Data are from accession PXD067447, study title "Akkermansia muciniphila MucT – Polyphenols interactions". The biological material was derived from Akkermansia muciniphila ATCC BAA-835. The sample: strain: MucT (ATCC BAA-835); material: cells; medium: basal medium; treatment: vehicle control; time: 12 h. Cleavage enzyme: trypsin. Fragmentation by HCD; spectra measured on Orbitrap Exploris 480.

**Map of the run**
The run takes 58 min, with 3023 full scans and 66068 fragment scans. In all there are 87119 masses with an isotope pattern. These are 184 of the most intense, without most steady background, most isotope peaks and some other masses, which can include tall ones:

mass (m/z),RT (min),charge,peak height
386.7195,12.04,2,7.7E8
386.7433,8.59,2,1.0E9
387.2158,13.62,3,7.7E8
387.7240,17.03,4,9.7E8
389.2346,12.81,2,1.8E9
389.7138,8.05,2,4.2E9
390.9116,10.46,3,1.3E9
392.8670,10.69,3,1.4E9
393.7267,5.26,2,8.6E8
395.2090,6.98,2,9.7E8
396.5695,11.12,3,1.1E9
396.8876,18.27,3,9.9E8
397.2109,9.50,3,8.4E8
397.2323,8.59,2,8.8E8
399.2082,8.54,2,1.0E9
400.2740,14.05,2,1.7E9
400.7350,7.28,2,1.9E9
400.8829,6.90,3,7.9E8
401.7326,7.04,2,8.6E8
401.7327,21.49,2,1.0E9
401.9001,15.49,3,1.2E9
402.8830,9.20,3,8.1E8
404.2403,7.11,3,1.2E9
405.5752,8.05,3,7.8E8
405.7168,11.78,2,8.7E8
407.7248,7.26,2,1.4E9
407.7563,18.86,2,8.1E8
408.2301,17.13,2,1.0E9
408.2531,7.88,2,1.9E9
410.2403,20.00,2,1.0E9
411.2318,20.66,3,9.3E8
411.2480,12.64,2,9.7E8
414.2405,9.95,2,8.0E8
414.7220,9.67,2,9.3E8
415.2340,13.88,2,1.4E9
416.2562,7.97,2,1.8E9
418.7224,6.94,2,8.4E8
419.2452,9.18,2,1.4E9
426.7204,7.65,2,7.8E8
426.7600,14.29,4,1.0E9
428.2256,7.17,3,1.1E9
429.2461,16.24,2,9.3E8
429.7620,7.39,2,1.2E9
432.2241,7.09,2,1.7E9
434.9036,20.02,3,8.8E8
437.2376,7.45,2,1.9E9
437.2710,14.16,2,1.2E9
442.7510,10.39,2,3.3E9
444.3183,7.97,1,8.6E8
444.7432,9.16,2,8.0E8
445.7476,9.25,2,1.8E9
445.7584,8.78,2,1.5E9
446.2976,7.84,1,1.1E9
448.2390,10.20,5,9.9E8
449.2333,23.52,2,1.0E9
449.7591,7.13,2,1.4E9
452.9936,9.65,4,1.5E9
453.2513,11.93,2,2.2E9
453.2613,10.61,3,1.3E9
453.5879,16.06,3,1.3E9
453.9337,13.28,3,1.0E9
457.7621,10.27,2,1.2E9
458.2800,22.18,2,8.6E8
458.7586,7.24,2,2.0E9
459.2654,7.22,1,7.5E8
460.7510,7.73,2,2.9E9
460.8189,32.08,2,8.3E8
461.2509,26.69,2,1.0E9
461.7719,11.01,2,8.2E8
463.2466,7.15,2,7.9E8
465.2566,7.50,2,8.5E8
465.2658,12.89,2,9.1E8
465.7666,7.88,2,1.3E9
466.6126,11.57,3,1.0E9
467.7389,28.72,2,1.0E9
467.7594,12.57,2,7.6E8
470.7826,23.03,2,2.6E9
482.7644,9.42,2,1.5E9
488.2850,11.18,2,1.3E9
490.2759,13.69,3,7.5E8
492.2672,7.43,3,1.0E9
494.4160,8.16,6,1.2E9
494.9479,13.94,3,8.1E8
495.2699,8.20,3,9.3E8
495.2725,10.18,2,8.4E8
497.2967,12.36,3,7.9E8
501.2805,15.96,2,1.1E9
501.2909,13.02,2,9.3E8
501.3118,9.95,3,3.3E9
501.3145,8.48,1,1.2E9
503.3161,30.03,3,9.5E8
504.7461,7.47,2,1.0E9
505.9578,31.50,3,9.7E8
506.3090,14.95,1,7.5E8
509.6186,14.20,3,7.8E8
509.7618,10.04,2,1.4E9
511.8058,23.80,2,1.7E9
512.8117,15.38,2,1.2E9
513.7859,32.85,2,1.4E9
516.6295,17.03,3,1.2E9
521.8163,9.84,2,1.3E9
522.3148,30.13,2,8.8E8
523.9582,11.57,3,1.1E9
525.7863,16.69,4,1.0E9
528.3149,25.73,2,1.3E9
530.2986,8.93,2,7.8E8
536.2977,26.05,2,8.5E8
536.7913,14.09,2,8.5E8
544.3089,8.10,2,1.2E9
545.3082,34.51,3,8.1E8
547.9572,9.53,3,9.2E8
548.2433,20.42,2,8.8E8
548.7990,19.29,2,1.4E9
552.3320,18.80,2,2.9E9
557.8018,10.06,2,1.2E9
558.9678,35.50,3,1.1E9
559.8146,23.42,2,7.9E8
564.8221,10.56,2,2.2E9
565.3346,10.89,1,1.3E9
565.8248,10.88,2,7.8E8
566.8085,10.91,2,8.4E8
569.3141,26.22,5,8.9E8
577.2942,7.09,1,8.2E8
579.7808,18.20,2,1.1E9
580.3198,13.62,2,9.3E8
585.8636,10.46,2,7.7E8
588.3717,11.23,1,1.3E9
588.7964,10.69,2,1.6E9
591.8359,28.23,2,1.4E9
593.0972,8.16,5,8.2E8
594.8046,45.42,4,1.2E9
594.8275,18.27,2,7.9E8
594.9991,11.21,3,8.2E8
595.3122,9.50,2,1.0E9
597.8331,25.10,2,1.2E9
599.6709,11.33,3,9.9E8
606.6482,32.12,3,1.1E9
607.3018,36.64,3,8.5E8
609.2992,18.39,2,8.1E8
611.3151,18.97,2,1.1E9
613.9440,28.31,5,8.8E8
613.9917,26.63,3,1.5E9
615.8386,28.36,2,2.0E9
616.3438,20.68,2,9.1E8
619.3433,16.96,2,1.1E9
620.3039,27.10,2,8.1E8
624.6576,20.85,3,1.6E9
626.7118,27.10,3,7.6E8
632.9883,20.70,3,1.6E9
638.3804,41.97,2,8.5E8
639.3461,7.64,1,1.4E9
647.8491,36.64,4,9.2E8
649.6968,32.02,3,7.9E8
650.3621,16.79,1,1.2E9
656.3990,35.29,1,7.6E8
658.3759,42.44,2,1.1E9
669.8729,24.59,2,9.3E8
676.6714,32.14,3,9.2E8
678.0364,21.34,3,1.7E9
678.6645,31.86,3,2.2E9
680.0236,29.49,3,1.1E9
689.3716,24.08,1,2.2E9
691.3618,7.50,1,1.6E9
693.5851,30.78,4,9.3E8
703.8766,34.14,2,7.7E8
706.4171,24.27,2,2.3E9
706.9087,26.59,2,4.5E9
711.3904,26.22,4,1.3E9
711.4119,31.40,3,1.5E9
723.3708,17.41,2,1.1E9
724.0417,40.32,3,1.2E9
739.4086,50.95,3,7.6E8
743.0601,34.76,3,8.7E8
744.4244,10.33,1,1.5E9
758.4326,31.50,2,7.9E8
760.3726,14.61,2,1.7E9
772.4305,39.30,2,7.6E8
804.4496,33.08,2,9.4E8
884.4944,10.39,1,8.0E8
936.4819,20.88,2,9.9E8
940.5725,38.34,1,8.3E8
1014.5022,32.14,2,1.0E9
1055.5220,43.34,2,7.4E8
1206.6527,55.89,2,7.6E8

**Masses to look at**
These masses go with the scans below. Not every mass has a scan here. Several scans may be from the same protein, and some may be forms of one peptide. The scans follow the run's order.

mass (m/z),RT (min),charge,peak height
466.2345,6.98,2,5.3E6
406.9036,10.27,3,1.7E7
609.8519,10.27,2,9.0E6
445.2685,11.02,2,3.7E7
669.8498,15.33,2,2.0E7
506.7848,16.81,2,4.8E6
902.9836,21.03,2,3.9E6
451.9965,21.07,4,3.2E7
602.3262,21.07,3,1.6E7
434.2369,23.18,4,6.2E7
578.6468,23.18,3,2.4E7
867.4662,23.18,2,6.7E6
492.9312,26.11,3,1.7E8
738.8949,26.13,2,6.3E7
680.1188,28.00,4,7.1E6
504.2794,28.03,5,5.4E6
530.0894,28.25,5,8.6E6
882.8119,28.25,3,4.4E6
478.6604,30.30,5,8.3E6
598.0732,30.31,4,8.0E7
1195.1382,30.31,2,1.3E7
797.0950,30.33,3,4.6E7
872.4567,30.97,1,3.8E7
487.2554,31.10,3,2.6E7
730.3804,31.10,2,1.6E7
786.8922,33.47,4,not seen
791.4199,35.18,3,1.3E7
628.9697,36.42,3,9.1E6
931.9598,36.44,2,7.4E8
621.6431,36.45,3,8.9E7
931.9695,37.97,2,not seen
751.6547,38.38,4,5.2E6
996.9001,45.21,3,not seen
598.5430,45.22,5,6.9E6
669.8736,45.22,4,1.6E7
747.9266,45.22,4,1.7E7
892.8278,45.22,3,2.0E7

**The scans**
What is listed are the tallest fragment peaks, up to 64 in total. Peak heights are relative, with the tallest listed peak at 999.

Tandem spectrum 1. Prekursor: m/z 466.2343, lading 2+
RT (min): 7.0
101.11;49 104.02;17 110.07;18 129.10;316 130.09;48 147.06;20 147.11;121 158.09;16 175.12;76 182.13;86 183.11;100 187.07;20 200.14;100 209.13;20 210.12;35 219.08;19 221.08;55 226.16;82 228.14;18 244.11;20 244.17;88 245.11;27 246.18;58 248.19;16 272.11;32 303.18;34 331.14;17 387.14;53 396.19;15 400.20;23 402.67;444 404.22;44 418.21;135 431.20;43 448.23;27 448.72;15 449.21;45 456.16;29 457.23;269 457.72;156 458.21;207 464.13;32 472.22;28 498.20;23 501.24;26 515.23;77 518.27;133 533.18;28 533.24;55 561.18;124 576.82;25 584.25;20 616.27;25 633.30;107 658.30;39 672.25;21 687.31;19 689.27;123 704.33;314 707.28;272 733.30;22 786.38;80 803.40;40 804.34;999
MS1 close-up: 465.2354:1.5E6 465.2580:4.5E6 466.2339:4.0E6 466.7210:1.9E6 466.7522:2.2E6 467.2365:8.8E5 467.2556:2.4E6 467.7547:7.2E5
Potential peptides:
* QVADNTGAR | 99%
Protein: Large ribosomal subunit protein uL14 (rplN, B2UMS9)
Matched peaks: 158.09 y1-NH3 | 175.12 y1 | 200.14 a2 | 210.12 b2-H2O | 228.14 b2 | 303.18 y3 | 396.19 b4-H2O | 404.22 y4 | 457.23 prec-H2O++ | 457.72 prec-NH3++ | 501.24 y5-NH3 | 518.27 y5 | 616.27 y6-NH3 | 633.30 y6 | 687.31 y7-NH3 | 704.33 y7 | 803.40 y8

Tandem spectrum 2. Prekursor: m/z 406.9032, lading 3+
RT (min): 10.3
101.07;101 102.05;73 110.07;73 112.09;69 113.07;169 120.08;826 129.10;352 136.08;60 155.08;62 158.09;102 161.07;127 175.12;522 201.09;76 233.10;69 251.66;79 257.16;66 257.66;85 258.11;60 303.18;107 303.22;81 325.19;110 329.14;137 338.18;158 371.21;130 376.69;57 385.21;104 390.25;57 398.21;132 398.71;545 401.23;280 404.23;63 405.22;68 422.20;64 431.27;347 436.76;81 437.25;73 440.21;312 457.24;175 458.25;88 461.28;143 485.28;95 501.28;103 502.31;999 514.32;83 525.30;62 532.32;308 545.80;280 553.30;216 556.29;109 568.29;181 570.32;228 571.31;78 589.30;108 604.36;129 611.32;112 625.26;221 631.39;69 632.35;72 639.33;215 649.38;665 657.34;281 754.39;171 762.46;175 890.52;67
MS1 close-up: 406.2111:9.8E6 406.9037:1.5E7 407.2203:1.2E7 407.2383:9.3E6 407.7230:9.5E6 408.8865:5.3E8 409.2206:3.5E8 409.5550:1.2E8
Potential peptides:
* KAEQLFAQKR | 99%
Protein: TPR repeat-containing protein (Amuc_0316, B2UMV2)
Matched peaks: 101.07 imm(Q) | 102.05 imm(E) | 112.09 imm(R-NH3) | 120.08 imm(F) | 158.09 y1-NH3 | 175.12 y1 | 201.09 int. AE | 251.66 y4++ | 257.16 int. QK | 258.11 int. EQ | 303.22 y2 | 325.19 y5++ | 401.23 prec-NH3+++ | 431.27 y3 | 437.25 y7-NH3++ | 440.21 b4-NH3 | 457.24 b4 | 485.28 y4-NH3 | 501.28 y8-H2O++ | 502.31 y4 | 545.80 y9++ | 553.30 b5-NH3 | 570.32 b5 | 632.35 y5-NH3 | 649.38 y5 | 762.46 y6 | 890.52 y7

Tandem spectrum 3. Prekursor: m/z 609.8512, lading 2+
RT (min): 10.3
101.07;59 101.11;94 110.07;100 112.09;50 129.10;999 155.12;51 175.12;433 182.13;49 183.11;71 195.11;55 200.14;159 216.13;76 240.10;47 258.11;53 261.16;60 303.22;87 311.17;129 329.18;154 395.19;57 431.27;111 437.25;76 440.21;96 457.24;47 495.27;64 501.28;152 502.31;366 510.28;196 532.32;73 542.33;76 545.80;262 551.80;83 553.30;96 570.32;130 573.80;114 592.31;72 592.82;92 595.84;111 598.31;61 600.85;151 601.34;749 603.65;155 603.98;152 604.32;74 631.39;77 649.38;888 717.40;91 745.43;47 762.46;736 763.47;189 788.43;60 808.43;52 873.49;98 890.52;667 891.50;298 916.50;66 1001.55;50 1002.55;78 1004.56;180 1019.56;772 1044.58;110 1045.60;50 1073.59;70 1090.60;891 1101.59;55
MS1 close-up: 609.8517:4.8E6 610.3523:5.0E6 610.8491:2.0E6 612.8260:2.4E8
Same neutral mass as scan 2, in a different charge state and at about the same time. Shared peaks include scan 2's y1, y2, y3, y4, y5, y6, y7 and y9++.
Potential peptides:
* KAEQLFAQKR | 99%
Protein: TPR repeat-containing protein (Amuc_0316, B2UMV2)
Matched peaks: 101.07 imm(Q) | 101.11 a1 | 112.09 imm(R-NH3) | 175.12 y1 | 182.13 b2-H2O | 183.11 b2-NH3 | 200.14 b2 | 240.10 int. EQ-H2O | 258.11 int. EQ | 303.22 y2 | 311.17 b3-H2O | 329.18 b3 | 431.27 y3 | 437.25 y7-NH3++ | 440.21 b4-NH3 | 457.24 b4 | 501.28 y8-H2O++ | 502.31 y4 | 510.28 y8++ | 545.80 y9++ | 553.30 b5-NH3 | 570.32 b5 | 600.85 prec-H2O++ | 601.34 prec-NH3++ | 649.38 y5 | 717.40 b6 | 745.43 y6-NH3 | 762.46 y6 | 788.43 b7 | 873.49 y7-NH3 | 890.52 y7 | 916.50 b8 | 1001.55 y8-H2O | 1019.56 y8 | 1044.58 b9 | 1090.60 y9

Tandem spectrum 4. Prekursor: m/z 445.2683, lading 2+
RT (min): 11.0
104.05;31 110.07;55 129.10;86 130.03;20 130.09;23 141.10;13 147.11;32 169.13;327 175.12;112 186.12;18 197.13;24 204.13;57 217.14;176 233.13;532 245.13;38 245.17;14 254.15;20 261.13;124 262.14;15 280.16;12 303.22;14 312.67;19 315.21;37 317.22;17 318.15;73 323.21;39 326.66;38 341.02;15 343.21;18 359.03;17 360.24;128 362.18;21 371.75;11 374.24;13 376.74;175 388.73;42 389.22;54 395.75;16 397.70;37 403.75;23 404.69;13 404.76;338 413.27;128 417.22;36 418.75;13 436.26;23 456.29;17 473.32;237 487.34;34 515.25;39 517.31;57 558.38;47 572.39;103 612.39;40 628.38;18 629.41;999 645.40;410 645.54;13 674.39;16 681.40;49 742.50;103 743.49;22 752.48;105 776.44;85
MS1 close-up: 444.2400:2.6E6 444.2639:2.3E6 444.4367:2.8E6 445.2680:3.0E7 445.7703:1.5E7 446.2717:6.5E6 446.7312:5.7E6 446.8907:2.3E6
Potential peptides:
* M[+15.9949]IGVIGKR | 99%
Protein: Large ribosomal subunit protein uL14 (rplN, B2UMS9)
Matched peaks: 104.05 imm(M) | 175.12 y1 | 186.12 int. GK | 197.13 b2-CH4SO | 233.13 a2 | 254.15 b3-CH4SO | 261.13 b2 | 303.22 y2 | 315.21 y6++ | 318.15 b3 | 343.21 y3-NH3 | 360.24 y3 | 371.75 y7++ | 389.22 a4 | 413.27 prec-CH4SO++ | 417.22 b4 | 436.26 prec-H2O++ | 456.29 y4-NH3 | 473.32 y4 | 572.39 y5 | 612.39 y6-NH3 | 629.41 y6 | 742.50 y7

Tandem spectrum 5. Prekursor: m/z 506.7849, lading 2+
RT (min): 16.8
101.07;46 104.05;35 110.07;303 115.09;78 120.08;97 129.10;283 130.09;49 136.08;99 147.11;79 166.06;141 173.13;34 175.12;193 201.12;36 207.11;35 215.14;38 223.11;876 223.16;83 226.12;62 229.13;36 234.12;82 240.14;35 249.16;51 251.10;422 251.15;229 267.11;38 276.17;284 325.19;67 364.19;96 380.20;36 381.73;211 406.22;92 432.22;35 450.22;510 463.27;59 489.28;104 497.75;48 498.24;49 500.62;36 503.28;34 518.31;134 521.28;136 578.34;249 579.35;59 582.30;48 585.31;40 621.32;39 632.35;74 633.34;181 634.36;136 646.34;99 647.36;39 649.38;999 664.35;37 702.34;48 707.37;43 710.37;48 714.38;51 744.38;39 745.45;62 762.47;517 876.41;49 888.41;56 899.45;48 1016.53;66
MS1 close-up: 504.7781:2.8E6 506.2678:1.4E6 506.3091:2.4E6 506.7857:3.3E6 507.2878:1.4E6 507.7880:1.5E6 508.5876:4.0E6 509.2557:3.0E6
Potential peptides:
* SYIAQFRK | 95%
Protein: TPR repeat-containing protein (Amuc_0316, B2UMV2)
Matched peaks: 101.07 imm(Q) | 120.08 imm(F) | 129.10 y1-H2O | 130.09 y1-NH3 | 136.08 imm(Y) | 147.11 y1 | 223.11 a2 | 251.10 b2 | 325.19 y5++ | 364.19 b3 | 381.73 y6++ | 463.27 y7++ | 503.28 int. AQFR | 578.34 y4 | 632.35 y5-NH3 | 649.38 y5 | 762.47 y6

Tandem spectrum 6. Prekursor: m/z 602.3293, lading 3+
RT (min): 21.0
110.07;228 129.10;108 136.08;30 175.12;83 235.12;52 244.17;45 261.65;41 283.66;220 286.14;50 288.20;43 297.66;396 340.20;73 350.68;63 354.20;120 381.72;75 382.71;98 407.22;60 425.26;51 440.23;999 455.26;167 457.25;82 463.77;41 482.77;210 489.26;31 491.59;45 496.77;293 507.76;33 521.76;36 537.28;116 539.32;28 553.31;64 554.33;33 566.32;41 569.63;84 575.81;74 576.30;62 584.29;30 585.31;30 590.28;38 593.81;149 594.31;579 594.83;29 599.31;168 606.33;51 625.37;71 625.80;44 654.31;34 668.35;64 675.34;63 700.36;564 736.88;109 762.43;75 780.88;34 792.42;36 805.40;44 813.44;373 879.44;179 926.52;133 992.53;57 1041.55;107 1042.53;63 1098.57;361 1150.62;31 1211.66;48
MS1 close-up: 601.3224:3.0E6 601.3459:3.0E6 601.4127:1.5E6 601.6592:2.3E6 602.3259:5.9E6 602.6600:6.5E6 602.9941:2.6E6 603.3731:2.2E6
Potential peptides:
* TRQAHIGDIITC[+71.0371]HIR | 90%
Protein: Large ribosomal subunit protein uL14 (rplN, B2UMS9)
Matched peaks: 110.07 imm(H) | 175.12 y1 | 286.14 int. IGD | 288.20 y2 | 297.66 b5++ | 350.68 y5++ | 354.20 b6++ | 382.71 b7++ | 407.22 y6++ | 425.26 y3 | 440.23 b8++ | 457.25 b4 | 463.77 y7++ | 496.77 b9++ | 553.31 b10++ | 566.32 a5 | 576.30 b5-H2O | 594.31 b5 | 594.83 b11-H2O++ | 599.31 y4 | 606.33 y10++ | 700.36 y5 | 813.44 y6 | 879.44 b8 | 926.52 y7 | 992.53 b9 | 1041.55 y8 | 1098.57 y9 | 1211.66 y10

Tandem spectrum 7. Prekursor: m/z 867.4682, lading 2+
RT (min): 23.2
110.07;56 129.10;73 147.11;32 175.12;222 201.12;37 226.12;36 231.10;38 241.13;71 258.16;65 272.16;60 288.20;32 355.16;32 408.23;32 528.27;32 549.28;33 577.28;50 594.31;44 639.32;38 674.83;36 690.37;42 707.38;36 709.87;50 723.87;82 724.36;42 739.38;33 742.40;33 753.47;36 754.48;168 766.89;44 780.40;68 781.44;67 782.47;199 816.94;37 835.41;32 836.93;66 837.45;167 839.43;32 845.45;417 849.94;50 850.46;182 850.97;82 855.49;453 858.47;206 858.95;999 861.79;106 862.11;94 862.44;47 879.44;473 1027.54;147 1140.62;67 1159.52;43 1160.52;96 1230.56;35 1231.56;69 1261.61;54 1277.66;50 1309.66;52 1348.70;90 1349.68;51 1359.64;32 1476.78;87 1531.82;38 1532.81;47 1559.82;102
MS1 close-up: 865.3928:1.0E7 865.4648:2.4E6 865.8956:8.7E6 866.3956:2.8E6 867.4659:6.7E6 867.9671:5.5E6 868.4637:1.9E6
Compared with scan 6, this peptide measures about 71.04 Da lighter. The peaks in common include that scan's b5, b8, y1 and y2. Shifted by that mass: that scan's y4 to 528.27, y6 to 742.40, y7 to 855.49, y9 to 1027.54, y10 to 1140.62.
Potential peptides:
* TRQAHIGDIITCHIR | 99%
Protein: Large ribosomal subunit protein uL14 (rplN, B2UMS9)
Matched peaks: 110.07 imm(H) | 175.12 y1 | 241.13 b2-NH3 | 258.16 b2 | 288.20 y2 | 408.23 y3-NH3 | 528.27 y4 | 577.28 b5-NH3 | 594.31 b5 | 690.37 b6-NH3 | 707.38 b6 | 723.87 b13++ | 742.40 y6 | 780.40 b14++ | 816.94 y14++ | 855.49 y7 | 858.47 prec-H2O++ | 858.95 prec-NH3++ | 879.44 b8 | 1027.54 y9 | 1140.62 y10 | 1277.66 y11 | 1309.66 b12 | 1348.70 y12 | 1476.78 y13 | 1531.82 a14 | 1532.81 a14 iso1 | 1559.82 b14

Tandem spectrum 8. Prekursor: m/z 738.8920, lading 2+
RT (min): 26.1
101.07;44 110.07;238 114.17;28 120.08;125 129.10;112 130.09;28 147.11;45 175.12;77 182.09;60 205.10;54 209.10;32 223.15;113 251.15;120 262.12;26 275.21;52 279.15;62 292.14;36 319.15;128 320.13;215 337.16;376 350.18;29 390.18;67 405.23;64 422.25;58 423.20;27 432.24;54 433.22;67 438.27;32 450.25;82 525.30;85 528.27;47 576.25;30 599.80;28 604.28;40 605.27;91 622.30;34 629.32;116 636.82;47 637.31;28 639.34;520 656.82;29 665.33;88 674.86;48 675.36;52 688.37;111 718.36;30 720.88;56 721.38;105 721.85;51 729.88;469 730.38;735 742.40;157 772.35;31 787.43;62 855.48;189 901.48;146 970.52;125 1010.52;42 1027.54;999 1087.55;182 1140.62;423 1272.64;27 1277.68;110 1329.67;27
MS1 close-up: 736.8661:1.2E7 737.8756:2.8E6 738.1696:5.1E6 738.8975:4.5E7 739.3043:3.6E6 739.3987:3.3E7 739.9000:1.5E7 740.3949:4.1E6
Against scan 7, the neutral mass is about 257.15 Da lighter. Recurring here: scan 7's y1, y4, y6, y7, y9, y10 and y11. Moved by the same mass: scan 7's b5 to 337.16 (b3 here), b8 to 622.30 (b6 here).
Potential peptides:
* QAHIGDIITCHIR | 99%
Protein: Large ribosomal subunit protein uL14 (rplN, B2UMS9)
Matched peaks: 101.07 a1 | 110.07 imm(H) | 175.12 y1 | 182.09 b2-H2O | 209.10 int. AH | 223.15 int. HI-CO | 251.15 int. HI | 319.15 b3-H2O | 320.13 b3-NH3 | 337.16 b3 | 422.25 a4 | 423.20 int. HIGD | 432.24 b4-H2O | 433.22 b4-NH3 | 450.25 b4 | 528.27 y4 | 604.28 b6-H2O | 605.27 b6-NH3 | 622.30 b6 | 629.32 y5 | 639.34 y11++ | 674.86 y12++ | 675.36 y12++ iso1 | 718.36 b7-NH3 | 729.88 prec-H2O++ | 730.38 prec-NH3++ | 742.40 y6 | 855.48 y7 | 970.52 y8 | 1027.54 y9 | 1140.62 y10 | 1277.68 y11
Looks chimeric with: FGGQWNVYSYKK [z=2] - 147.11 y1 | 205.10 b2 | 262.12 b3 | 275.21 y2 | 390.18 b4 | 438.27 y3 | 525.30 y4 | 576.25 b5 | 688.37 y5 | 787.43 y6 | 901.48 y7 | 1087.55 y8 | 1272.64 y10

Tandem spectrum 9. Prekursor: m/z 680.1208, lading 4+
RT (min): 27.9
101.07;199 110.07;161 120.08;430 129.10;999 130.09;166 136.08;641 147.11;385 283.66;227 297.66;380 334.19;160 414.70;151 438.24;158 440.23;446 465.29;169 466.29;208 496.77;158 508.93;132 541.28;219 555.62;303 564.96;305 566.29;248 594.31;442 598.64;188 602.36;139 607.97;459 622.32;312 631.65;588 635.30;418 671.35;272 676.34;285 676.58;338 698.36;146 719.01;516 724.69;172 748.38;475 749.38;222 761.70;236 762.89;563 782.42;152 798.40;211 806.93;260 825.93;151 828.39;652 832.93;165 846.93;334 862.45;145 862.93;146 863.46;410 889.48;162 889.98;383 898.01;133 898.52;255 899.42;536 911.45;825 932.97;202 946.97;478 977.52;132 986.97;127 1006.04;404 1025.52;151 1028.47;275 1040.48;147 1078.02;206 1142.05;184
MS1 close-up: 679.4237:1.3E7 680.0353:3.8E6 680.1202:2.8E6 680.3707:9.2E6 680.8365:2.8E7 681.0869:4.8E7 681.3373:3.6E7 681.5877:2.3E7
Potential peptides:
* TRQAHIGDIITC[+71.0371]HIRESIPTASVK | 35%
Protein: Large ribosomal subunit protein uL14 (rplN, B2UMS9), if the peptide is right
Matched peaks: 101.07 imm(Q) | 110.07 imm(H) | 129.10 y1-H2O | 130.09 y1-NH3 | 147.11 y1 | 297.66 b5++ | 440.23 b8++ | 496.77 b9++ | 594.31 b5 | 602.36 y6 | 806.93 y14++ | 863.46 y15++ | 977.52 y17++ | 1006.04 y18++

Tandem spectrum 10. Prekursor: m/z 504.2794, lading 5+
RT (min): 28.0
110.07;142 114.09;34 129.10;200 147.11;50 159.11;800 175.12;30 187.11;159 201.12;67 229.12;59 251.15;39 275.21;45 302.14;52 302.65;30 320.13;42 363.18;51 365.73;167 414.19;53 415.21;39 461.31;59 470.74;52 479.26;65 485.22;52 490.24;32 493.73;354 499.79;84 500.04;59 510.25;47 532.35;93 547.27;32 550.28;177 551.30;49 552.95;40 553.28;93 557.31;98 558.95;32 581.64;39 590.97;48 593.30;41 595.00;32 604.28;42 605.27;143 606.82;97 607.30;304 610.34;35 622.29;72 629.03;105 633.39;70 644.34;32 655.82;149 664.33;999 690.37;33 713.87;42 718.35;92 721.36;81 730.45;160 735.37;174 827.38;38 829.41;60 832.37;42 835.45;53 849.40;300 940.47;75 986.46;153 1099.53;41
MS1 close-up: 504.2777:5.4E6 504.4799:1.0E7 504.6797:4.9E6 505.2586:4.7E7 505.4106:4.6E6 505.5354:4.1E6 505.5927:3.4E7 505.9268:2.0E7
Potential peptides:
* QAHIGDIITCHIRESIPTASVKK | 90%
Protein: Large ribosomal subunit protein uL14 (rplN, B2UMS9)
Matched peaks: 110.07 imm(H) | 129.10 y1-H2O | 147.11 y1 | 275.21 y2 | 302.65 b6-H2O++ | 320.13 b3-NH3 | 365.73 y7++ | 461.31 y4 | 490.24 b5-NH3 | 532.35 y5 | 557.31 y15+++ | 558.95 b15+++ | 595.00 y16+++ | 604.28 b6-H2O | 605.27 b6-NH3 | 622.29 b6 | 633.39 y6 | 718.35 b7-NH3 | 730.45 y7 | 829.41 b15-NH3++ | 835.45 y15++
Looks chimeric with: SVDILHNQPFMGR [z=3] - 175.12 y1 | 187.11 b2 | 302.14 b3 | 363.18 y3 | 510.25 y4 | 607.30 y5 | 849.40 y7 | 986.46 y8

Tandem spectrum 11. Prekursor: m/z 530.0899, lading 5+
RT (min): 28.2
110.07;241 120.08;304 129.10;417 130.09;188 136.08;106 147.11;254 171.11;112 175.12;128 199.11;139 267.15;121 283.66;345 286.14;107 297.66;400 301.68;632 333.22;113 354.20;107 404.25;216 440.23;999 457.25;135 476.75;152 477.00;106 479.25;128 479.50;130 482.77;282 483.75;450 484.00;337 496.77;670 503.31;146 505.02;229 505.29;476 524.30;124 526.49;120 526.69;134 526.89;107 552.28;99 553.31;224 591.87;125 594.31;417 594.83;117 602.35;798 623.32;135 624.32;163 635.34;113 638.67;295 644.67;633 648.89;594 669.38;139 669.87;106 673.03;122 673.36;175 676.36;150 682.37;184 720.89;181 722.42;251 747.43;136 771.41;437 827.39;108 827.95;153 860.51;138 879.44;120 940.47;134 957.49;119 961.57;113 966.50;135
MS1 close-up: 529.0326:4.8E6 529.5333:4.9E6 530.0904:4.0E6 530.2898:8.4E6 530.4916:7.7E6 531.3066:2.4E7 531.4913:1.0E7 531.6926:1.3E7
Compared with scan 6, this peptide measures about 841.45 Da heavier. Recurring here: scan 6's b4, b5, b5++, b6++, b8, b8++, b9++ and b10++. Moved by the same mass, divided by the ion's charge: scan 6's y5++ to 771.41 (y14++ here), y6++ to 827.95 (y15++ here).
Potential peptides:
* TRQAHIGDIITCHIRESIPTASVK | 99%
Protein: Large ribosomal subunit protein uL14 (rplN, B2UMS9)
Matched peaks: 110.07 imm(H) | 129.10 y1-H2O | 130.09 y1-NH3 | 147.11 y1 | 171.11 int. IG | 199.11 int. PT | 286.14 int. IGD | 297.66 b5++ | 301.68 y6++ | 333.22 y3 | 354.20 b6++ | 404.25 y4 | 440.23 b8++ | 457.25 b4 | 496.77 b9++ | 526.49 prec-H2O^5 | 526.69 prec-NH3^5 | 526.89 prec-NH3^5 iso1 | 553.31 b10++ | 594.31 b5 | 594.83 b11-H2O++ | 602.35 y6 | 644.67 b17+++ | 669.38 y12++ | 682.37 b18+++ | 720.89 y13++ | 771.41 y14++ | 827.95 y15++ | 879.44 b8 | 957.49 b17-H2O++ | 966.50 b17++

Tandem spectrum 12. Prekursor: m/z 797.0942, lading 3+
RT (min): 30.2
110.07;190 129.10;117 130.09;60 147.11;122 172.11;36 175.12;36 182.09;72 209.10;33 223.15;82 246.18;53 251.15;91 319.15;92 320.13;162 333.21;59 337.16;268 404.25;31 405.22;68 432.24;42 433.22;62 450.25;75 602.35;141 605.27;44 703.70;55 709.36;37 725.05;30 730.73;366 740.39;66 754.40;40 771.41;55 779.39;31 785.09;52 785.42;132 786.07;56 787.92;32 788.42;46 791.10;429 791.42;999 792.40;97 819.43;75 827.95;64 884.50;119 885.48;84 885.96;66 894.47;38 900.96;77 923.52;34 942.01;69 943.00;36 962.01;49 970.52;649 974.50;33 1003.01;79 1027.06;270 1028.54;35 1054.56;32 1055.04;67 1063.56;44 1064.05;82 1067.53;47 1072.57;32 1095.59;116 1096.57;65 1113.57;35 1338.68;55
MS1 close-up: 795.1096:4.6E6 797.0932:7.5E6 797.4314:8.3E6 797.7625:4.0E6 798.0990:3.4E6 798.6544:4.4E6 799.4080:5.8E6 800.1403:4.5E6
Compared with scan 10, the neutral mass is about 128.10 Da lighter. Recurring here: that scan's y1. Moved by the same mass, divided by the ion's charge: that scan's y4 to 333.21 (y3 here), y5 to 404.25 (y4 here), y7 to 602.35 (y6 here), y15++ to 771.41 (y14++ here).
Potential peptides:
* QAHIGDIITCHIRESIPTASVK | 99%
Protein: Large ribosomal subunit protein uL14 (rplN, B2UMS9)
Matched peaks: 110.07 imm(H) | 129.10 y1-H2O | 130.09 y1-NH3 | 147.11 y1 | 172.11 a2 | 182.09 b2-H2O | 209.10 int. AH | 223.15 int. HI-CO | 246.18 y2 | 251.15 int. HI | 319.15 b3-H2O | 320.13 b3-NH3 | 333.21 y3 | 337.16 b3 | 404.25 y4 | 432.24 b4-H2O | 433.22 b4-NH3 | 450.25 b4 | 602.35 y6 | 605.27 b6-NH3 | 730.73 y20+++ | 754.40 y21+++ | 771.41 y14++ | 791.10 prec-H2O+++ | 791.42 prec-NH3+++ | 819.43 y15-NH3++ | 827.95 y15++ | 884.50 y16++ | 885.48 b16-H2O++ | 885.96 b16-NH3++ | 894.47 b16++ | 942.01 y17++ | 943.00 b17++ | 962.01 y18-NH3++ | 970.52 y18++ | 1027.06 y19++ | 1063.56 b20-H2O++ | 1064.05 b20-NH3++ | 1072.57 b20++ | 1095.59 y20++ | 1113.57 b21-NH3++

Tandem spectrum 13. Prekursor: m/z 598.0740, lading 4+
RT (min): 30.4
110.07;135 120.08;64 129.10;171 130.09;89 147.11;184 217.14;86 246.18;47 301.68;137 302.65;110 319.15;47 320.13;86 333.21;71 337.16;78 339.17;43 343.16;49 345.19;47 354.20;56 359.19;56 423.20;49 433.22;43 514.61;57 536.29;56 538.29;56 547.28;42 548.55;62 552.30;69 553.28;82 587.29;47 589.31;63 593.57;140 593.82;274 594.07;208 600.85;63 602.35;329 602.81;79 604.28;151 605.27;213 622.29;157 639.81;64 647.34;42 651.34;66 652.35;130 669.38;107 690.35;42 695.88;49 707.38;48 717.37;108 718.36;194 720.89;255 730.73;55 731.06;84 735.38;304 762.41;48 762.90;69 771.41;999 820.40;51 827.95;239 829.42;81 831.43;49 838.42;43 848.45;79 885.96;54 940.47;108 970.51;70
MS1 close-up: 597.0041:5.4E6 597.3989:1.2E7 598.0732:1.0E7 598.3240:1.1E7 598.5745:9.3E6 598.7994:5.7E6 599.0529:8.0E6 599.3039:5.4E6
The same neutral mass as scan 12, at another charge and at about the same time. Recurring here: that scan's y1, y2, y3, y6, y14++, y15++, y18++ and y20+++.
Potential peptides:
* QAHIGDIITCHIRESIPTASVK | 99%
Protein: Large ribosomal subunit protein uL14 (rplN, B2UMS9)
Matched peaks: 110.07 imm(H) | 129.10 y1-H2O | 130.09 y1-NH3 | 147.11 y1 | 246.18 y2 | 301.68 y6++ | 302.65 b6-H2O++ | 319.15 b3-H2O | 320.13 b3-NH3 | 333.21 y3 | 337.16 b3 | 359.19 b7-H2O++ | 423.20 int. HIGD | 433.22 b4-NH3 | 514.61 y14+++ | 552.30 y15+++ | 593.57 prec-H2O++++ | 593.82 prec-NH3++++ | 594.07 prec-NH3++++ iso1 | 600.85 y11++ | 602.35 y6 | 604.28 b6-H2O | 605.27 b6-NH3 | 622.29 b6 | 647.34 y18+++ | 669.38 y12++ | 707.38 a7 | 717.37 b7-H2O | 718.36 b7-NH3 | 720.89 y13++ | 730.73 y20+++ | 731.06 y20+++ iso1 | 735.38 b7 | 762.41 y14-H2O++ | 762.90 y14-NH3++ | 771.41 y14++ | 827.95 y15++ | 831.43 b8-NH3 | 885.96 b16-NH3++ | 970.51 y18++

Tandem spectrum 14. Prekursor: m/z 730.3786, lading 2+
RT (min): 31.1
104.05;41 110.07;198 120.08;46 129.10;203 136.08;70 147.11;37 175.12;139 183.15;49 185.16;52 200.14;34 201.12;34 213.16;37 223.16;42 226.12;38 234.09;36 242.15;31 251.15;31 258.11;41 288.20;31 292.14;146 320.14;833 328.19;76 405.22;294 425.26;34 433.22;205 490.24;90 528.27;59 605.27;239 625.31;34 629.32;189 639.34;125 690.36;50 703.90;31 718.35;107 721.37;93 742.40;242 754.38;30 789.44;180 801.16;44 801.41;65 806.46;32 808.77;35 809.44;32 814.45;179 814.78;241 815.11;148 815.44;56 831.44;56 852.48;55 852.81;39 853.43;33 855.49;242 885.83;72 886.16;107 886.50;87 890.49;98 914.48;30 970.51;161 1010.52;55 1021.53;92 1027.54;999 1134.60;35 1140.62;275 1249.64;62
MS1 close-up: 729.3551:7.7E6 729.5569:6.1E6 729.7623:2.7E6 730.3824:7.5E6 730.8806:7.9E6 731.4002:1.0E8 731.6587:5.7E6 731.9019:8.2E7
Compared with scan 8, the neutral mass is about 17.03 Da lighter. Shared peaks include that scan's y4, y5, y6, y7, y8, y9, y10 and y11++. Shifted by that mass: that scan's b3 to 320.14, b4 to 433.22, b6 to 605.27.
Potential peptides:
* [-17.0265]-QAHIGDIITCHIR | 99%
Protein: Large ribosomal subunit protein uL14 (rplN, B2UMS9)
Matched peaks: 110.07 imm(H) | 175.12 y1 | 223.16 int. HI-CO | 251.15 int. HI | 288.20 y2 | 292.14 a3 | 320.14 b3 | 405.22 a4 | 425.26 y3 | 433.22 b4 | 490.24 b5 | 528.27 y4 | 605.27 b6 | 629.32 y5 | 639.34 y11++ | 690.36 a7 | 718.35 b7 | 721.37 prec-H2O++ | 742.40 y6 | 831.44 b8 | 855.49 y7 | 914.48 b9-H2O | 970.51 y8 | 1027.54 y9 | 1140.62 y10

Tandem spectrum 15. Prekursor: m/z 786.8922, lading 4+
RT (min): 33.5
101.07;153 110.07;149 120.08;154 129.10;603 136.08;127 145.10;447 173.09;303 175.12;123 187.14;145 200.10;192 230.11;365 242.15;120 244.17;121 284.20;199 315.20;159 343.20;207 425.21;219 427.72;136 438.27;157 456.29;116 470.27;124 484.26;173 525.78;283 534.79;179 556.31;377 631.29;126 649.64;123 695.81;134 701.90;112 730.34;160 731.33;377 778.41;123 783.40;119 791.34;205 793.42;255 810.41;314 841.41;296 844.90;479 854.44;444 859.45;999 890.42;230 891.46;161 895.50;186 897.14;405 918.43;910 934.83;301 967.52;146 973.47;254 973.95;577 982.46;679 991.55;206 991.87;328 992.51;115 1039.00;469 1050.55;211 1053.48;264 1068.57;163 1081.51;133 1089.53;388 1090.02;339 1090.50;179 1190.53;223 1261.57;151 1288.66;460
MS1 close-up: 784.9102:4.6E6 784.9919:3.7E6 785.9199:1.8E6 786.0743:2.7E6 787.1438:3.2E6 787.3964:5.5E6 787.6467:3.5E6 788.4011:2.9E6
Potential peptides:
* AQKLDPSNLTIQFNLAEAHYVNHDYSR | 99%
Protein: TPR repeat-containing protein (Amuc_0316, B2UMV2)
Matched peaks: 101.07 imm(Q) | 110.07 imm(H) | 120.08 imm(F) | 136.08 imm(Y) | 175.12 y1 | 200.10 b2 | 242.15 int. IQ | 343.20 int. TIQ | 425.21 y3 | 427.72 b8++ | 456.29 int. LTIQ | 484.26 b9++ | 525.78 b10-H2O++ | 534.79 b10++ | 556.31 b5 | 631.29 y10++ | 695.81 y11++ | 731.33 y12++ | 791.34 y6 | 844.90 y14++ | 854.44 b8 | 890.42 y7 | 918.43 y15++ | 967.52 b9 | 973.47 y16-H2O++ | 973.95 y16-NH3++ | 982.46 y16++ | 1039.00 y17++ | 1050.55 b10-H2O | 1053.48 y8 | 1068.57 b10 | 1089.53 y18++ | 1190.53 y9 | 1261.57 y10

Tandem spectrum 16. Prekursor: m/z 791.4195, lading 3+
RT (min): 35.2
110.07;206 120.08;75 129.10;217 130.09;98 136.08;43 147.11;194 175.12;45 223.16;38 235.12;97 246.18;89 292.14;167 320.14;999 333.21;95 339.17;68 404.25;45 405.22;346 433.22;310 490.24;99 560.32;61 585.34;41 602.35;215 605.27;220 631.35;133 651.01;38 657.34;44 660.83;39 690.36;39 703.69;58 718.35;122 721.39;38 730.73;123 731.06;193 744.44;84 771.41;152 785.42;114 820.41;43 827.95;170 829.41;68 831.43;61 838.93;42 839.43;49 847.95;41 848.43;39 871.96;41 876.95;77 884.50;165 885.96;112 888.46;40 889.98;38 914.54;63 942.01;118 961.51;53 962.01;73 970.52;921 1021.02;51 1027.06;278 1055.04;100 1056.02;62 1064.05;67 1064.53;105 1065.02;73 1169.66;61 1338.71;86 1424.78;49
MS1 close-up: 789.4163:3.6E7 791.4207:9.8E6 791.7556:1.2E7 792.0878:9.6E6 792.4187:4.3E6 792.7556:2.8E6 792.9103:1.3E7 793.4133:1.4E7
Relative to scan 12, this peptide measures about 17.02 Da lighter. Shared peaks include that scan's y6, y14++, y15++, y16++, y17++, y18++, y19++ and y20+++. Moved by the same mass, divided by the ion's charge: that scan's b3 to 320.14, b4 to 433.22, b16++ to 885.96.
Potential peptides:
* [-17.0265]-QAHIGDIITCHIRESIPTASVK | 99%
Protein: Large ribosomal subunit protein uL14 (rplN, B2UMS9)
Matched peaks: 110.07 imm(H) | 129.10 y1-H2O | 130.09 y1-NH3 | 147.11 y1 | 246.18 y2 | 292.14 a3 | 320.14 b3 | 333.21 y3 | 404.25 y4 | 405.22 a4 | 433.22 b4 | 490.24 b5 | 602.35 y6 | 605.27 b6 | 690.36 a7 | 718.35 b7 | 730.73 y20+++ | 731.06 y20+++ iso1 | 771.41 y14++ | 785.42 prec-H2O+++ | 827.95 y15++ | 829.41 b15++ | 831.43 b8 | 876.95 b16-H2O++ | 884.50 y16++ | 885.96 b16++ | 942.01 y17++ | 961.51 y18-H2O++ | 962.01 y18-NH3++ | 970.52 y18++ | 1027.06 y19++ | 1055.04 b20-H2O++

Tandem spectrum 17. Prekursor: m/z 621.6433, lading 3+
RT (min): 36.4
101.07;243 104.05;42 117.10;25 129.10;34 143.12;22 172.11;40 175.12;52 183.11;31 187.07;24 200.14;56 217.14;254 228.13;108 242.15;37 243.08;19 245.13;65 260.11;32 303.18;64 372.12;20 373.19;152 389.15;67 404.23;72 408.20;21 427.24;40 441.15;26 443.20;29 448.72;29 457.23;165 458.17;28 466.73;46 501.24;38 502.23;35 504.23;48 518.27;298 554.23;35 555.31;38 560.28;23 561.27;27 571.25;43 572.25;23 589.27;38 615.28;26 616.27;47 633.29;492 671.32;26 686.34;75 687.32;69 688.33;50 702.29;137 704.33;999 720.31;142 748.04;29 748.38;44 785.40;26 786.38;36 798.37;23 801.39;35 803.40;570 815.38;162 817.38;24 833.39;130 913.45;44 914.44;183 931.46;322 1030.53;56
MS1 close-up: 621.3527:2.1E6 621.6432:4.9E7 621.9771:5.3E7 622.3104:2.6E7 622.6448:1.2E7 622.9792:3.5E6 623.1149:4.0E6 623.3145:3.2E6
Relative to scan 1, the neutral mass is about 931.45 Da heavier. Recurring here: that scan's y1, y3, y4, y5, y6, y7 and y8.
Potential peptides:
* MIQMESLVQVADNTGAR | 99%
Protein: Large ribosomal subunit protein uL14 (rplN, B2UMS9)
Matched peaks: 101.07 imm(Q) | 104.05 imm(M) | 175.12 y1 | 187.07 int. AD | 200.14 int. VQ-CO | 217.14 a2 | 228.13 int. VQ | 242.15 int. IQ | 245.13 b2 | 260.11 int. QM | 303.18 y3 | 373.19 b3 | 389.15 int. QME | 404.23 y4 | 457.23 y9-H2O++ | 501.24 y5-NH3 | 502.23 int. IQME | 504.23 b4 | 518.27 y5 | 615.28 y6-H2O | 616.27 y6-NH3 | 633.29 y6 | 702.29 b6-H2O | 704.33 y7 | 720.31 b6 | 786.38 y8-NH3 | 803.40 y8 | 815.38 b7-H2O | 833.39 b7 | 913.45 y9-H2O | 931.46 y9 | 1030.53 y10

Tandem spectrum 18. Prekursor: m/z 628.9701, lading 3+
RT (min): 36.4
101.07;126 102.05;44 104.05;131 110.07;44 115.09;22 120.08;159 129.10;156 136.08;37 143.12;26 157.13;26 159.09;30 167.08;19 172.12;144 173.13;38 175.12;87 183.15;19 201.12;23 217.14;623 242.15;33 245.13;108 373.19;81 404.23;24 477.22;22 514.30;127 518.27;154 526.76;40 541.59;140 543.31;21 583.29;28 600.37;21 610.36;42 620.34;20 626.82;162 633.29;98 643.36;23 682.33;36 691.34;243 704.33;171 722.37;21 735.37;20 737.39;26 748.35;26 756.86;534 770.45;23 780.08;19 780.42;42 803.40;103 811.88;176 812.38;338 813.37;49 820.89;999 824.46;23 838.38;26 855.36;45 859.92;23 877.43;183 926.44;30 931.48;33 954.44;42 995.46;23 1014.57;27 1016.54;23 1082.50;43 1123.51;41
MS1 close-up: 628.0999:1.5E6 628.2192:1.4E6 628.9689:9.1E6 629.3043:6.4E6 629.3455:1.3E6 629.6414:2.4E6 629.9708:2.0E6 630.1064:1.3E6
Potential peptides: no confident match

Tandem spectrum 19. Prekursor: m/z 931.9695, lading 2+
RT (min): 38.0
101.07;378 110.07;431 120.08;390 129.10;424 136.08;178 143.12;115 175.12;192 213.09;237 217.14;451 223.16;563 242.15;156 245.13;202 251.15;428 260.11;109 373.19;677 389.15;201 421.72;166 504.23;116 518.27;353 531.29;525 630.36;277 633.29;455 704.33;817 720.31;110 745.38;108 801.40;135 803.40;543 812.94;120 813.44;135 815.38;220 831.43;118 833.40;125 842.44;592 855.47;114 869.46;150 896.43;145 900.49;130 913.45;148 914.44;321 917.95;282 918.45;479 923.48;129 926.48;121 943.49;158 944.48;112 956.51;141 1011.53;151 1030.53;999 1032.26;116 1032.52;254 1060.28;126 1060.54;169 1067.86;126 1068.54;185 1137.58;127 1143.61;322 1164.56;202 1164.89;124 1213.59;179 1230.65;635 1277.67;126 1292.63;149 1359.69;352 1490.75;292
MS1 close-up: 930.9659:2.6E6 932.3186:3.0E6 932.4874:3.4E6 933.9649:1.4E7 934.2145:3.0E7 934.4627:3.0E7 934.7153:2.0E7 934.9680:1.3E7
The same neutral mass as scan 17, in a different charge state, but 2 min later. Shared peaks include scan 17's b6, b7, y1, y5, y6, y7, y8 and y10.
Potential peptides:
* MIQMESLVQVADNTGAR | 90%
Protein: Large ribosomal subunit protein uL14 (rplN, B2UMS9)
Matched peaks: 101.07 imm(Q) | 175.12 y1 | 217.14 a2 | 242.15 int. IQ | 245.13 b2 | 260.11 int. QM | 373.19 b3 | 389.15 int. QME | 504.23 b4 | 518.27 y5 | 633.29 y6 | 704.33 y7 | 720.31 b6 | 803.40 y8 | 815.38 b7-H2O | 833.40 b7 | 913.45 y9-H2O | 914.44 b8-H2O | 1030.53 y10 | 1143.61 y11 | 1213.59 b11-NH3 | 1359.69 y13 | 1490.75 y14

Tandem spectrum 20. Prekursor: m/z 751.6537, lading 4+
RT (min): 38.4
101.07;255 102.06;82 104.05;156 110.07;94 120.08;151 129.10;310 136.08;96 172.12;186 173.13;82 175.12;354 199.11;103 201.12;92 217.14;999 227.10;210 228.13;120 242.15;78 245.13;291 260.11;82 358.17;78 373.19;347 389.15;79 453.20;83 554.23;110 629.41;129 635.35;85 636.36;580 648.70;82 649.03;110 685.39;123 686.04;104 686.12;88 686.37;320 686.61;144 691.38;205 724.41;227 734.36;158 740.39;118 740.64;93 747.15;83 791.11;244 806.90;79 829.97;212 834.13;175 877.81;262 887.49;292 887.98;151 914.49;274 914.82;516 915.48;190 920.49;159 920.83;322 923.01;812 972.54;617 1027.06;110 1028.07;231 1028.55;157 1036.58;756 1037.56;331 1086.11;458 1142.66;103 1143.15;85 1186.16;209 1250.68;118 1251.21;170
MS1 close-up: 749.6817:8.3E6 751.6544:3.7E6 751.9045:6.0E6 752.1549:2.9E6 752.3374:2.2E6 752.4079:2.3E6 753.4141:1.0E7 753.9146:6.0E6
Relative to scan 19, this peptide measures about 1140.66 Da heavier. The peaks in common include scan 19's b2, b3 and y1.
Potential peptides:
* MIQMESLVQVADNTGARSAKMIGVIGKR | 90%
Protein: Large ribosomal subunit protein uL14 (rplN, B2UMS9)
Matched peaks: 101.07 imm(Q) | 102.06 imm(E) | 104.05 imm(M) | 173.13 int. SL-CO | 175.12 y1 | 201.12 int. SL | 217.14 a2 | 228.13 int. VQ | 242.15 int. IQ | 245.13 b2 | 260.11 int. QM | 373.19 b3 | 389.15 int. QME | 629.41 y6 | 648.70 y19+++ | 649.03 y19+++ iso1 | 691.38 y20+++ | 724.41 y21+++ | 747.15 prec-H2O++++ | 791.11 y23+++ | 829.97 y16++ | 834.13 y24+++ | 877.81 y25+++ | 887.49 y17++ | 914.49 y18-NH3++ | 920.49 y26+++ | 923.01 y18++ | 972.54 y19++ | 1028.07 y20-NH3++ | 1036.58 y20++ | 1086.11 y21++ | 1186.16 y23++ | 1250.68 y24++

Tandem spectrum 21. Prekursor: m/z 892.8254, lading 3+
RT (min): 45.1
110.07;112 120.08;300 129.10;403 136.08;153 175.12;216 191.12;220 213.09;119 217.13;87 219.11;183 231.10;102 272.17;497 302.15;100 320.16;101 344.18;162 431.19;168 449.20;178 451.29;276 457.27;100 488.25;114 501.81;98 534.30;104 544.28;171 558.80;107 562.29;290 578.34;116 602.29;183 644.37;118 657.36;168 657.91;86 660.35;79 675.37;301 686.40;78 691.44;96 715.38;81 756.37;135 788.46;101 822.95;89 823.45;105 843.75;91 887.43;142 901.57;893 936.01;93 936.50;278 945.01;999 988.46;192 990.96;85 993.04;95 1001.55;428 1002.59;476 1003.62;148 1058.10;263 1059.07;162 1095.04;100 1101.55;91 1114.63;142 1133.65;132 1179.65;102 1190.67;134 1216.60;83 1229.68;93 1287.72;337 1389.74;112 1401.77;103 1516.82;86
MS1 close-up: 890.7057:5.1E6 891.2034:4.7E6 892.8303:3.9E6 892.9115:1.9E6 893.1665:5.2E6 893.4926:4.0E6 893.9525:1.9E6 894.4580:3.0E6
Potential peptides:
* AFTELLLPFKDNPGMTPLLQFKR | 99%
Protein: TPR repeat-containing protein (Amuc_0316, B2UMV2)
Matched peaks: 120.08 imm(F) | 175.12 y1 | 191.12 a2 | 213.09 int. TE-H2O | 217.13 y3-NH3++ | 219.11 b2 | 231.10 int. TE | 302.15 b3-H2O | 320.16 b3 | 344.18 int. TEL | 431.19 b4-H2O | 449.20 b4 | 451.29 y7++ | 457.27 int. TELL | 488.25 int. PFKD | 501.81 y8++ | 534.30 a5 | 544.28 b5-H2O | 562.29 b5 | 578.34 y4 | 602.29 int. PFKDN | 644.37 y11++ | 657.36 b6-H2O | 675.37 b6 | 691.44 y5 | 788.46 b7 | 822.95 y14++ | 823.45 y14++ iso1 | 901.57 y7 | 936.01 y16-H2O++ | 936.50 y16-NH3++ | 945.01 y16++ | 993.04 y17-NH3++ | 1001.55 y17++ | 1058.10 y18++ | 1114.63 y19++ | 1133.65 y9 | 1190.67 y10 | 1229.68 y21++ | 1287.72 y11 | 1389.74 b12 | 1401.77 y12 | 1516.82 y13

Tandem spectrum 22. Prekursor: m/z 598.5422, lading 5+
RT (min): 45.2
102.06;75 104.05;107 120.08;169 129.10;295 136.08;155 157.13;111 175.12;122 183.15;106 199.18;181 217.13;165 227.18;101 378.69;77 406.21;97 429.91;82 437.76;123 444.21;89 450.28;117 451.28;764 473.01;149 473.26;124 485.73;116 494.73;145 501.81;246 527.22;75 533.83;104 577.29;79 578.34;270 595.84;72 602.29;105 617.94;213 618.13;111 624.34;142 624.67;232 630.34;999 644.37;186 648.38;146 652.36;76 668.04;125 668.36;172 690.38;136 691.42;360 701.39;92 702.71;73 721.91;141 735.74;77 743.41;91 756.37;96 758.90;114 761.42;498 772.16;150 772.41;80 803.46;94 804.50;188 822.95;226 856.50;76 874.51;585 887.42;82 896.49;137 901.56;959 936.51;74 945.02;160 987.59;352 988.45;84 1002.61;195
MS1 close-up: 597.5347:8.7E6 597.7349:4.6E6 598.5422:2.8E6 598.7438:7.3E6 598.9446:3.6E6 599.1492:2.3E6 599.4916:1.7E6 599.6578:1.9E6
Against scan 21, the neutral mass is about 312.22 Da heavier. The peaks in common include scan 21's y4, y5, y7, y7++, y8++, y11++, y14++ and y16++. Shifted by that mass: that scan's b4 to 761.42 (b7 here), b5 to 874.51 (b8 here), b6 to 987.59 (b9 here).
Potential peptides:
* ALKAFTELLLPFKDNPGMTPLLQFKR | 99%
Protein: TPR repeat-containing protein (Amuc_0316, B2UMV2)
Matched peaks: 102.06 imm(E) | 104.05 imm(M) | 120.08 imm(F) | 157.13 a2 | 175.12 y1 | 199.18 int. LL-CO | 217.13 y3-NH3++ | 227.18 int. LL | 429.91 y11+++ | 437.76 b8++ | 450.28 y3 | 451.28 y7++ | 501.81 y8++ | 578.34 y4 | 595.84 y10++ | 630.34 y16+++ | 644.37 y11++ | 668.04 y17+++ | 691.42 y5 | 701.39 y12++ | 758.90 y13++ | 761.42 b7 | 804.50 y6 | 822.95 y14++ | 856.50 b8-H2O | 874.51 b8 | 896.49 y15++ | 901.56 y7 | 945.02 y16++ | 987.59 b9 | 1002.61 y8

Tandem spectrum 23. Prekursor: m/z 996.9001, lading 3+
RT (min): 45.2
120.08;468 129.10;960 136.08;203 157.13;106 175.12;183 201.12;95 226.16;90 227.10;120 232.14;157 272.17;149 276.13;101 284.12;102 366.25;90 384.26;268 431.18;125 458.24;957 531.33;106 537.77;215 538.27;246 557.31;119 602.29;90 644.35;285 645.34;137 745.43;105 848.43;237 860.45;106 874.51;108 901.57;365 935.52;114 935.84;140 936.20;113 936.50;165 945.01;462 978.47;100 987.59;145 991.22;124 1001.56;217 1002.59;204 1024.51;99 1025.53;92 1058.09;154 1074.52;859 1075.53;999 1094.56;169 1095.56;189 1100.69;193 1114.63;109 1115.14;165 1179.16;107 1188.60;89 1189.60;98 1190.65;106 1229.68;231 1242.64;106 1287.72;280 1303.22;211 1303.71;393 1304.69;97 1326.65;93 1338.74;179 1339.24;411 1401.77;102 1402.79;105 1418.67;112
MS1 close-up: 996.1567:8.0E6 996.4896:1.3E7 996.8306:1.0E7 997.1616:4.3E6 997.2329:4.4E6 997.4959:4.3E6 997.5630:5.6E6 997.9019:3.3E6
Same neutral mass as scan 22, at another charge and at about the same time. Shared peaks include that scan's b8, b9, y1, y7, y8 and y16++.
Potential peptides:
* ALKAFTELLLPFKDNPGMTPLLQFKR | 99%
Protein: TPR repeat-containing protein (Amuc_0316, B2UMV2)
Matched peaks: 120.08 imm(F) | 157.13 a2 | 175.12 y1 | 366.25 b4-H2O | 384.26 b4 | 531.33 b5 | 874.51 b8 | 901.57 y7 | 935.52 y24+++ | 936.50 y16-NH3++ | 945.01 y16++ | 987.59 b9 | 991.22 prec-NH3+++ | 1001.56 y17++ | 1002.59 y8 | 1058.09 y18++ | 1100.69 b10 | 1114.63 y19++ | 1179.16 y20++ | 1190.65 y10 | 1229.68 y21++ | 1287.72 y11 | 1303.22 y22++ | 1338.74 y23++ | 1339.24 y23++ iso1 | 1401.77 y12 | 1402.79 y24++
Looks chimeric with: FAGKIEVDYAFQSLDDLPEGFSVPEGR [z=3] - 232.14 y2 | 276.13 b3 | 458.24 y4 | 557.31 y5 | 745.43 b7 | 848.43 y8 | 860.45 b8 | 1074.52 y10 | 1094.56 b10

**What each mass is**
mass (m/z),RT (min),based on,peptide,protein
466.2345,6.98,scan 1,QVADNTGAR,rplN
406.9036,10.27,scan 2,KAEQLFAQKR,TPR repeat-containing protein (B2UMV2)
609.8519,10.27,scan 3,KAEQLFAQKR,TPR repeat-containing protein (B2UMV2)
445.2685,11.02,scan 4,M[+15.9949]IGVIGKR,rplN
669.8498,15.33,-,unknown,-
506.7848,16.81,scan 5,SYIAQFRK,TPR repeat-containing protein (B2UMV2)
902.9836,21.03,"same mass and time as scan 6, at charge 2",TRQAHIGDIITC[+71.0371]HIR,rplN
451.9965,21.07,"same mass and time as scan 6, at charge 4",TRQAHIGDIITC[+71.0371]HIR,rplN
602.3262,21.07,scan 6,TRQAHIGDIITC[+71.0371]HIR,rplN
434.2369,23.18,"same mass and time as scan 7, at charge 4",TRQAHIGDIITCHIR,rplN
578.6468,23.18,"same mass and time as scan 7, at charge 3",TRQAHIGDIITCHIR,rplN
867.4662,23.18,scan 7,TRQAHIGDIITCHIR,rplN
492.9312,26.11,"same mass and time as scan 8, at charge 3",QAHIGDIITCHIR,rplN
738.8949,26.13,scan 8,QAHIGDIITCHIR,rplN
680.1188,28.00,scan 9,TRQAHIGDIITC[+71.0371]HIRESIPTASVK (only a guess),"rplN, if the peptide is right"
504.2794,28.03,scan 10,QAHIGDIITCHIRESIPTASVKK,rplN
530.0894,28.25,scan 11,TRQAHIGDIITCHIRESIPTASVK,rplN
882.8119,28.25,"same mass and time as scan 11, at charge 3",TRQAHIGDIITCHIRESIPTASVK,rplN
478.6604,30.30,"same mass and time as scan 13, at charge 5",QAHIGDIITCHIRESIPTASVK,rplN
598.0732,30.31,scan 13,QAHIGDIITCHIRESIPTASVK,rplN
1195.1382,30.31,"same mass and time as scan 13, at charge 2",QAHIGDIITCHIRESIPTASVK,rplN
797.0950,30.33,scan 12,QAHIGDIITCHIRESIPTASVK,rplN
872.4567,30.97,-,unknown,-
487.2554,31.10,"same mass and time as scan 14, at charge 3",[-17.0265]-QAHIGDIITCHIR,rplN
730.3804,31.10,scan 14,[-17.0265]-QAHIGDIITCHIR,rplN
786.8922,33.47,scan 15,AQKLDPSNLTIQFNLAEAHYVNHDYSR,TPR repeat-containing protein (B2UMV2)
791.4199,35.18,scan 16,[-17.0265]-QAHIGDIITCHIRESIPTASVK,rplN
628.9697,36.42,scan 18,unknown,-
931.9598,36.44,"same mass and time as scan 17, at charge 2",MIQMESLVQVADNTGAR,rplN
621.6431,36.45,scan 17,MIQMESLVQVADNTGAR,rplN
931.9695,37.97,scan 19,MIQMESLVQVADNTGAR,rplN
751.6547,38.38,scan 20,MIQMESLVQVADNTGARSAKMIGVIGKR,rplN
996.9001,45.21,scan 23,ALKAFTELLLPFKDNPGMTPLLQFKR,TPR repeat-containing protein (B2UMV2)
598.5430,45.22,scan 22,ALKAFTELLLPFKDNPGMTPLLQFKR,TPR repeat-containing protein (B2UMV2)
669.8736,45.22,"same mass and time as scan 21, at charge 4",AFTELLLPFKDNPGMTPLLQFKR,TPR repeat-containing protein (B2UMV2)
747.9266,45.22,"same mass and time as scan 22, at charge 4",ALKAFTELLLPFKDNPGMTPLLQFKR,TPR repeat-containing protein (B2UMV2)
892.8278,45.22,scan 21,AFTELLLPFKDNPGMTPLLQFKR,TPR repeat-containing protein (B2UMV2)

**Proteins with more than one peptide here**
- Scans 1, 4, 6, 7, 8, 10, 11, 12, 13, 14, 16, 17, 19 and 20: 9 peptides of Large ribosomal subunit protein uL14 (rplN, B2UMS9). These scans cover residues 1-53 of its 121 residues. Scan 9 may belong here too.
- Scans 2, 3, 5, 15, 21, 22 and 23: 5 peptides of TPR repeat-containing protein (Amuc_0316, B2UMV2). These scans cover residues 46-62 and 107-159 of its 257 residues.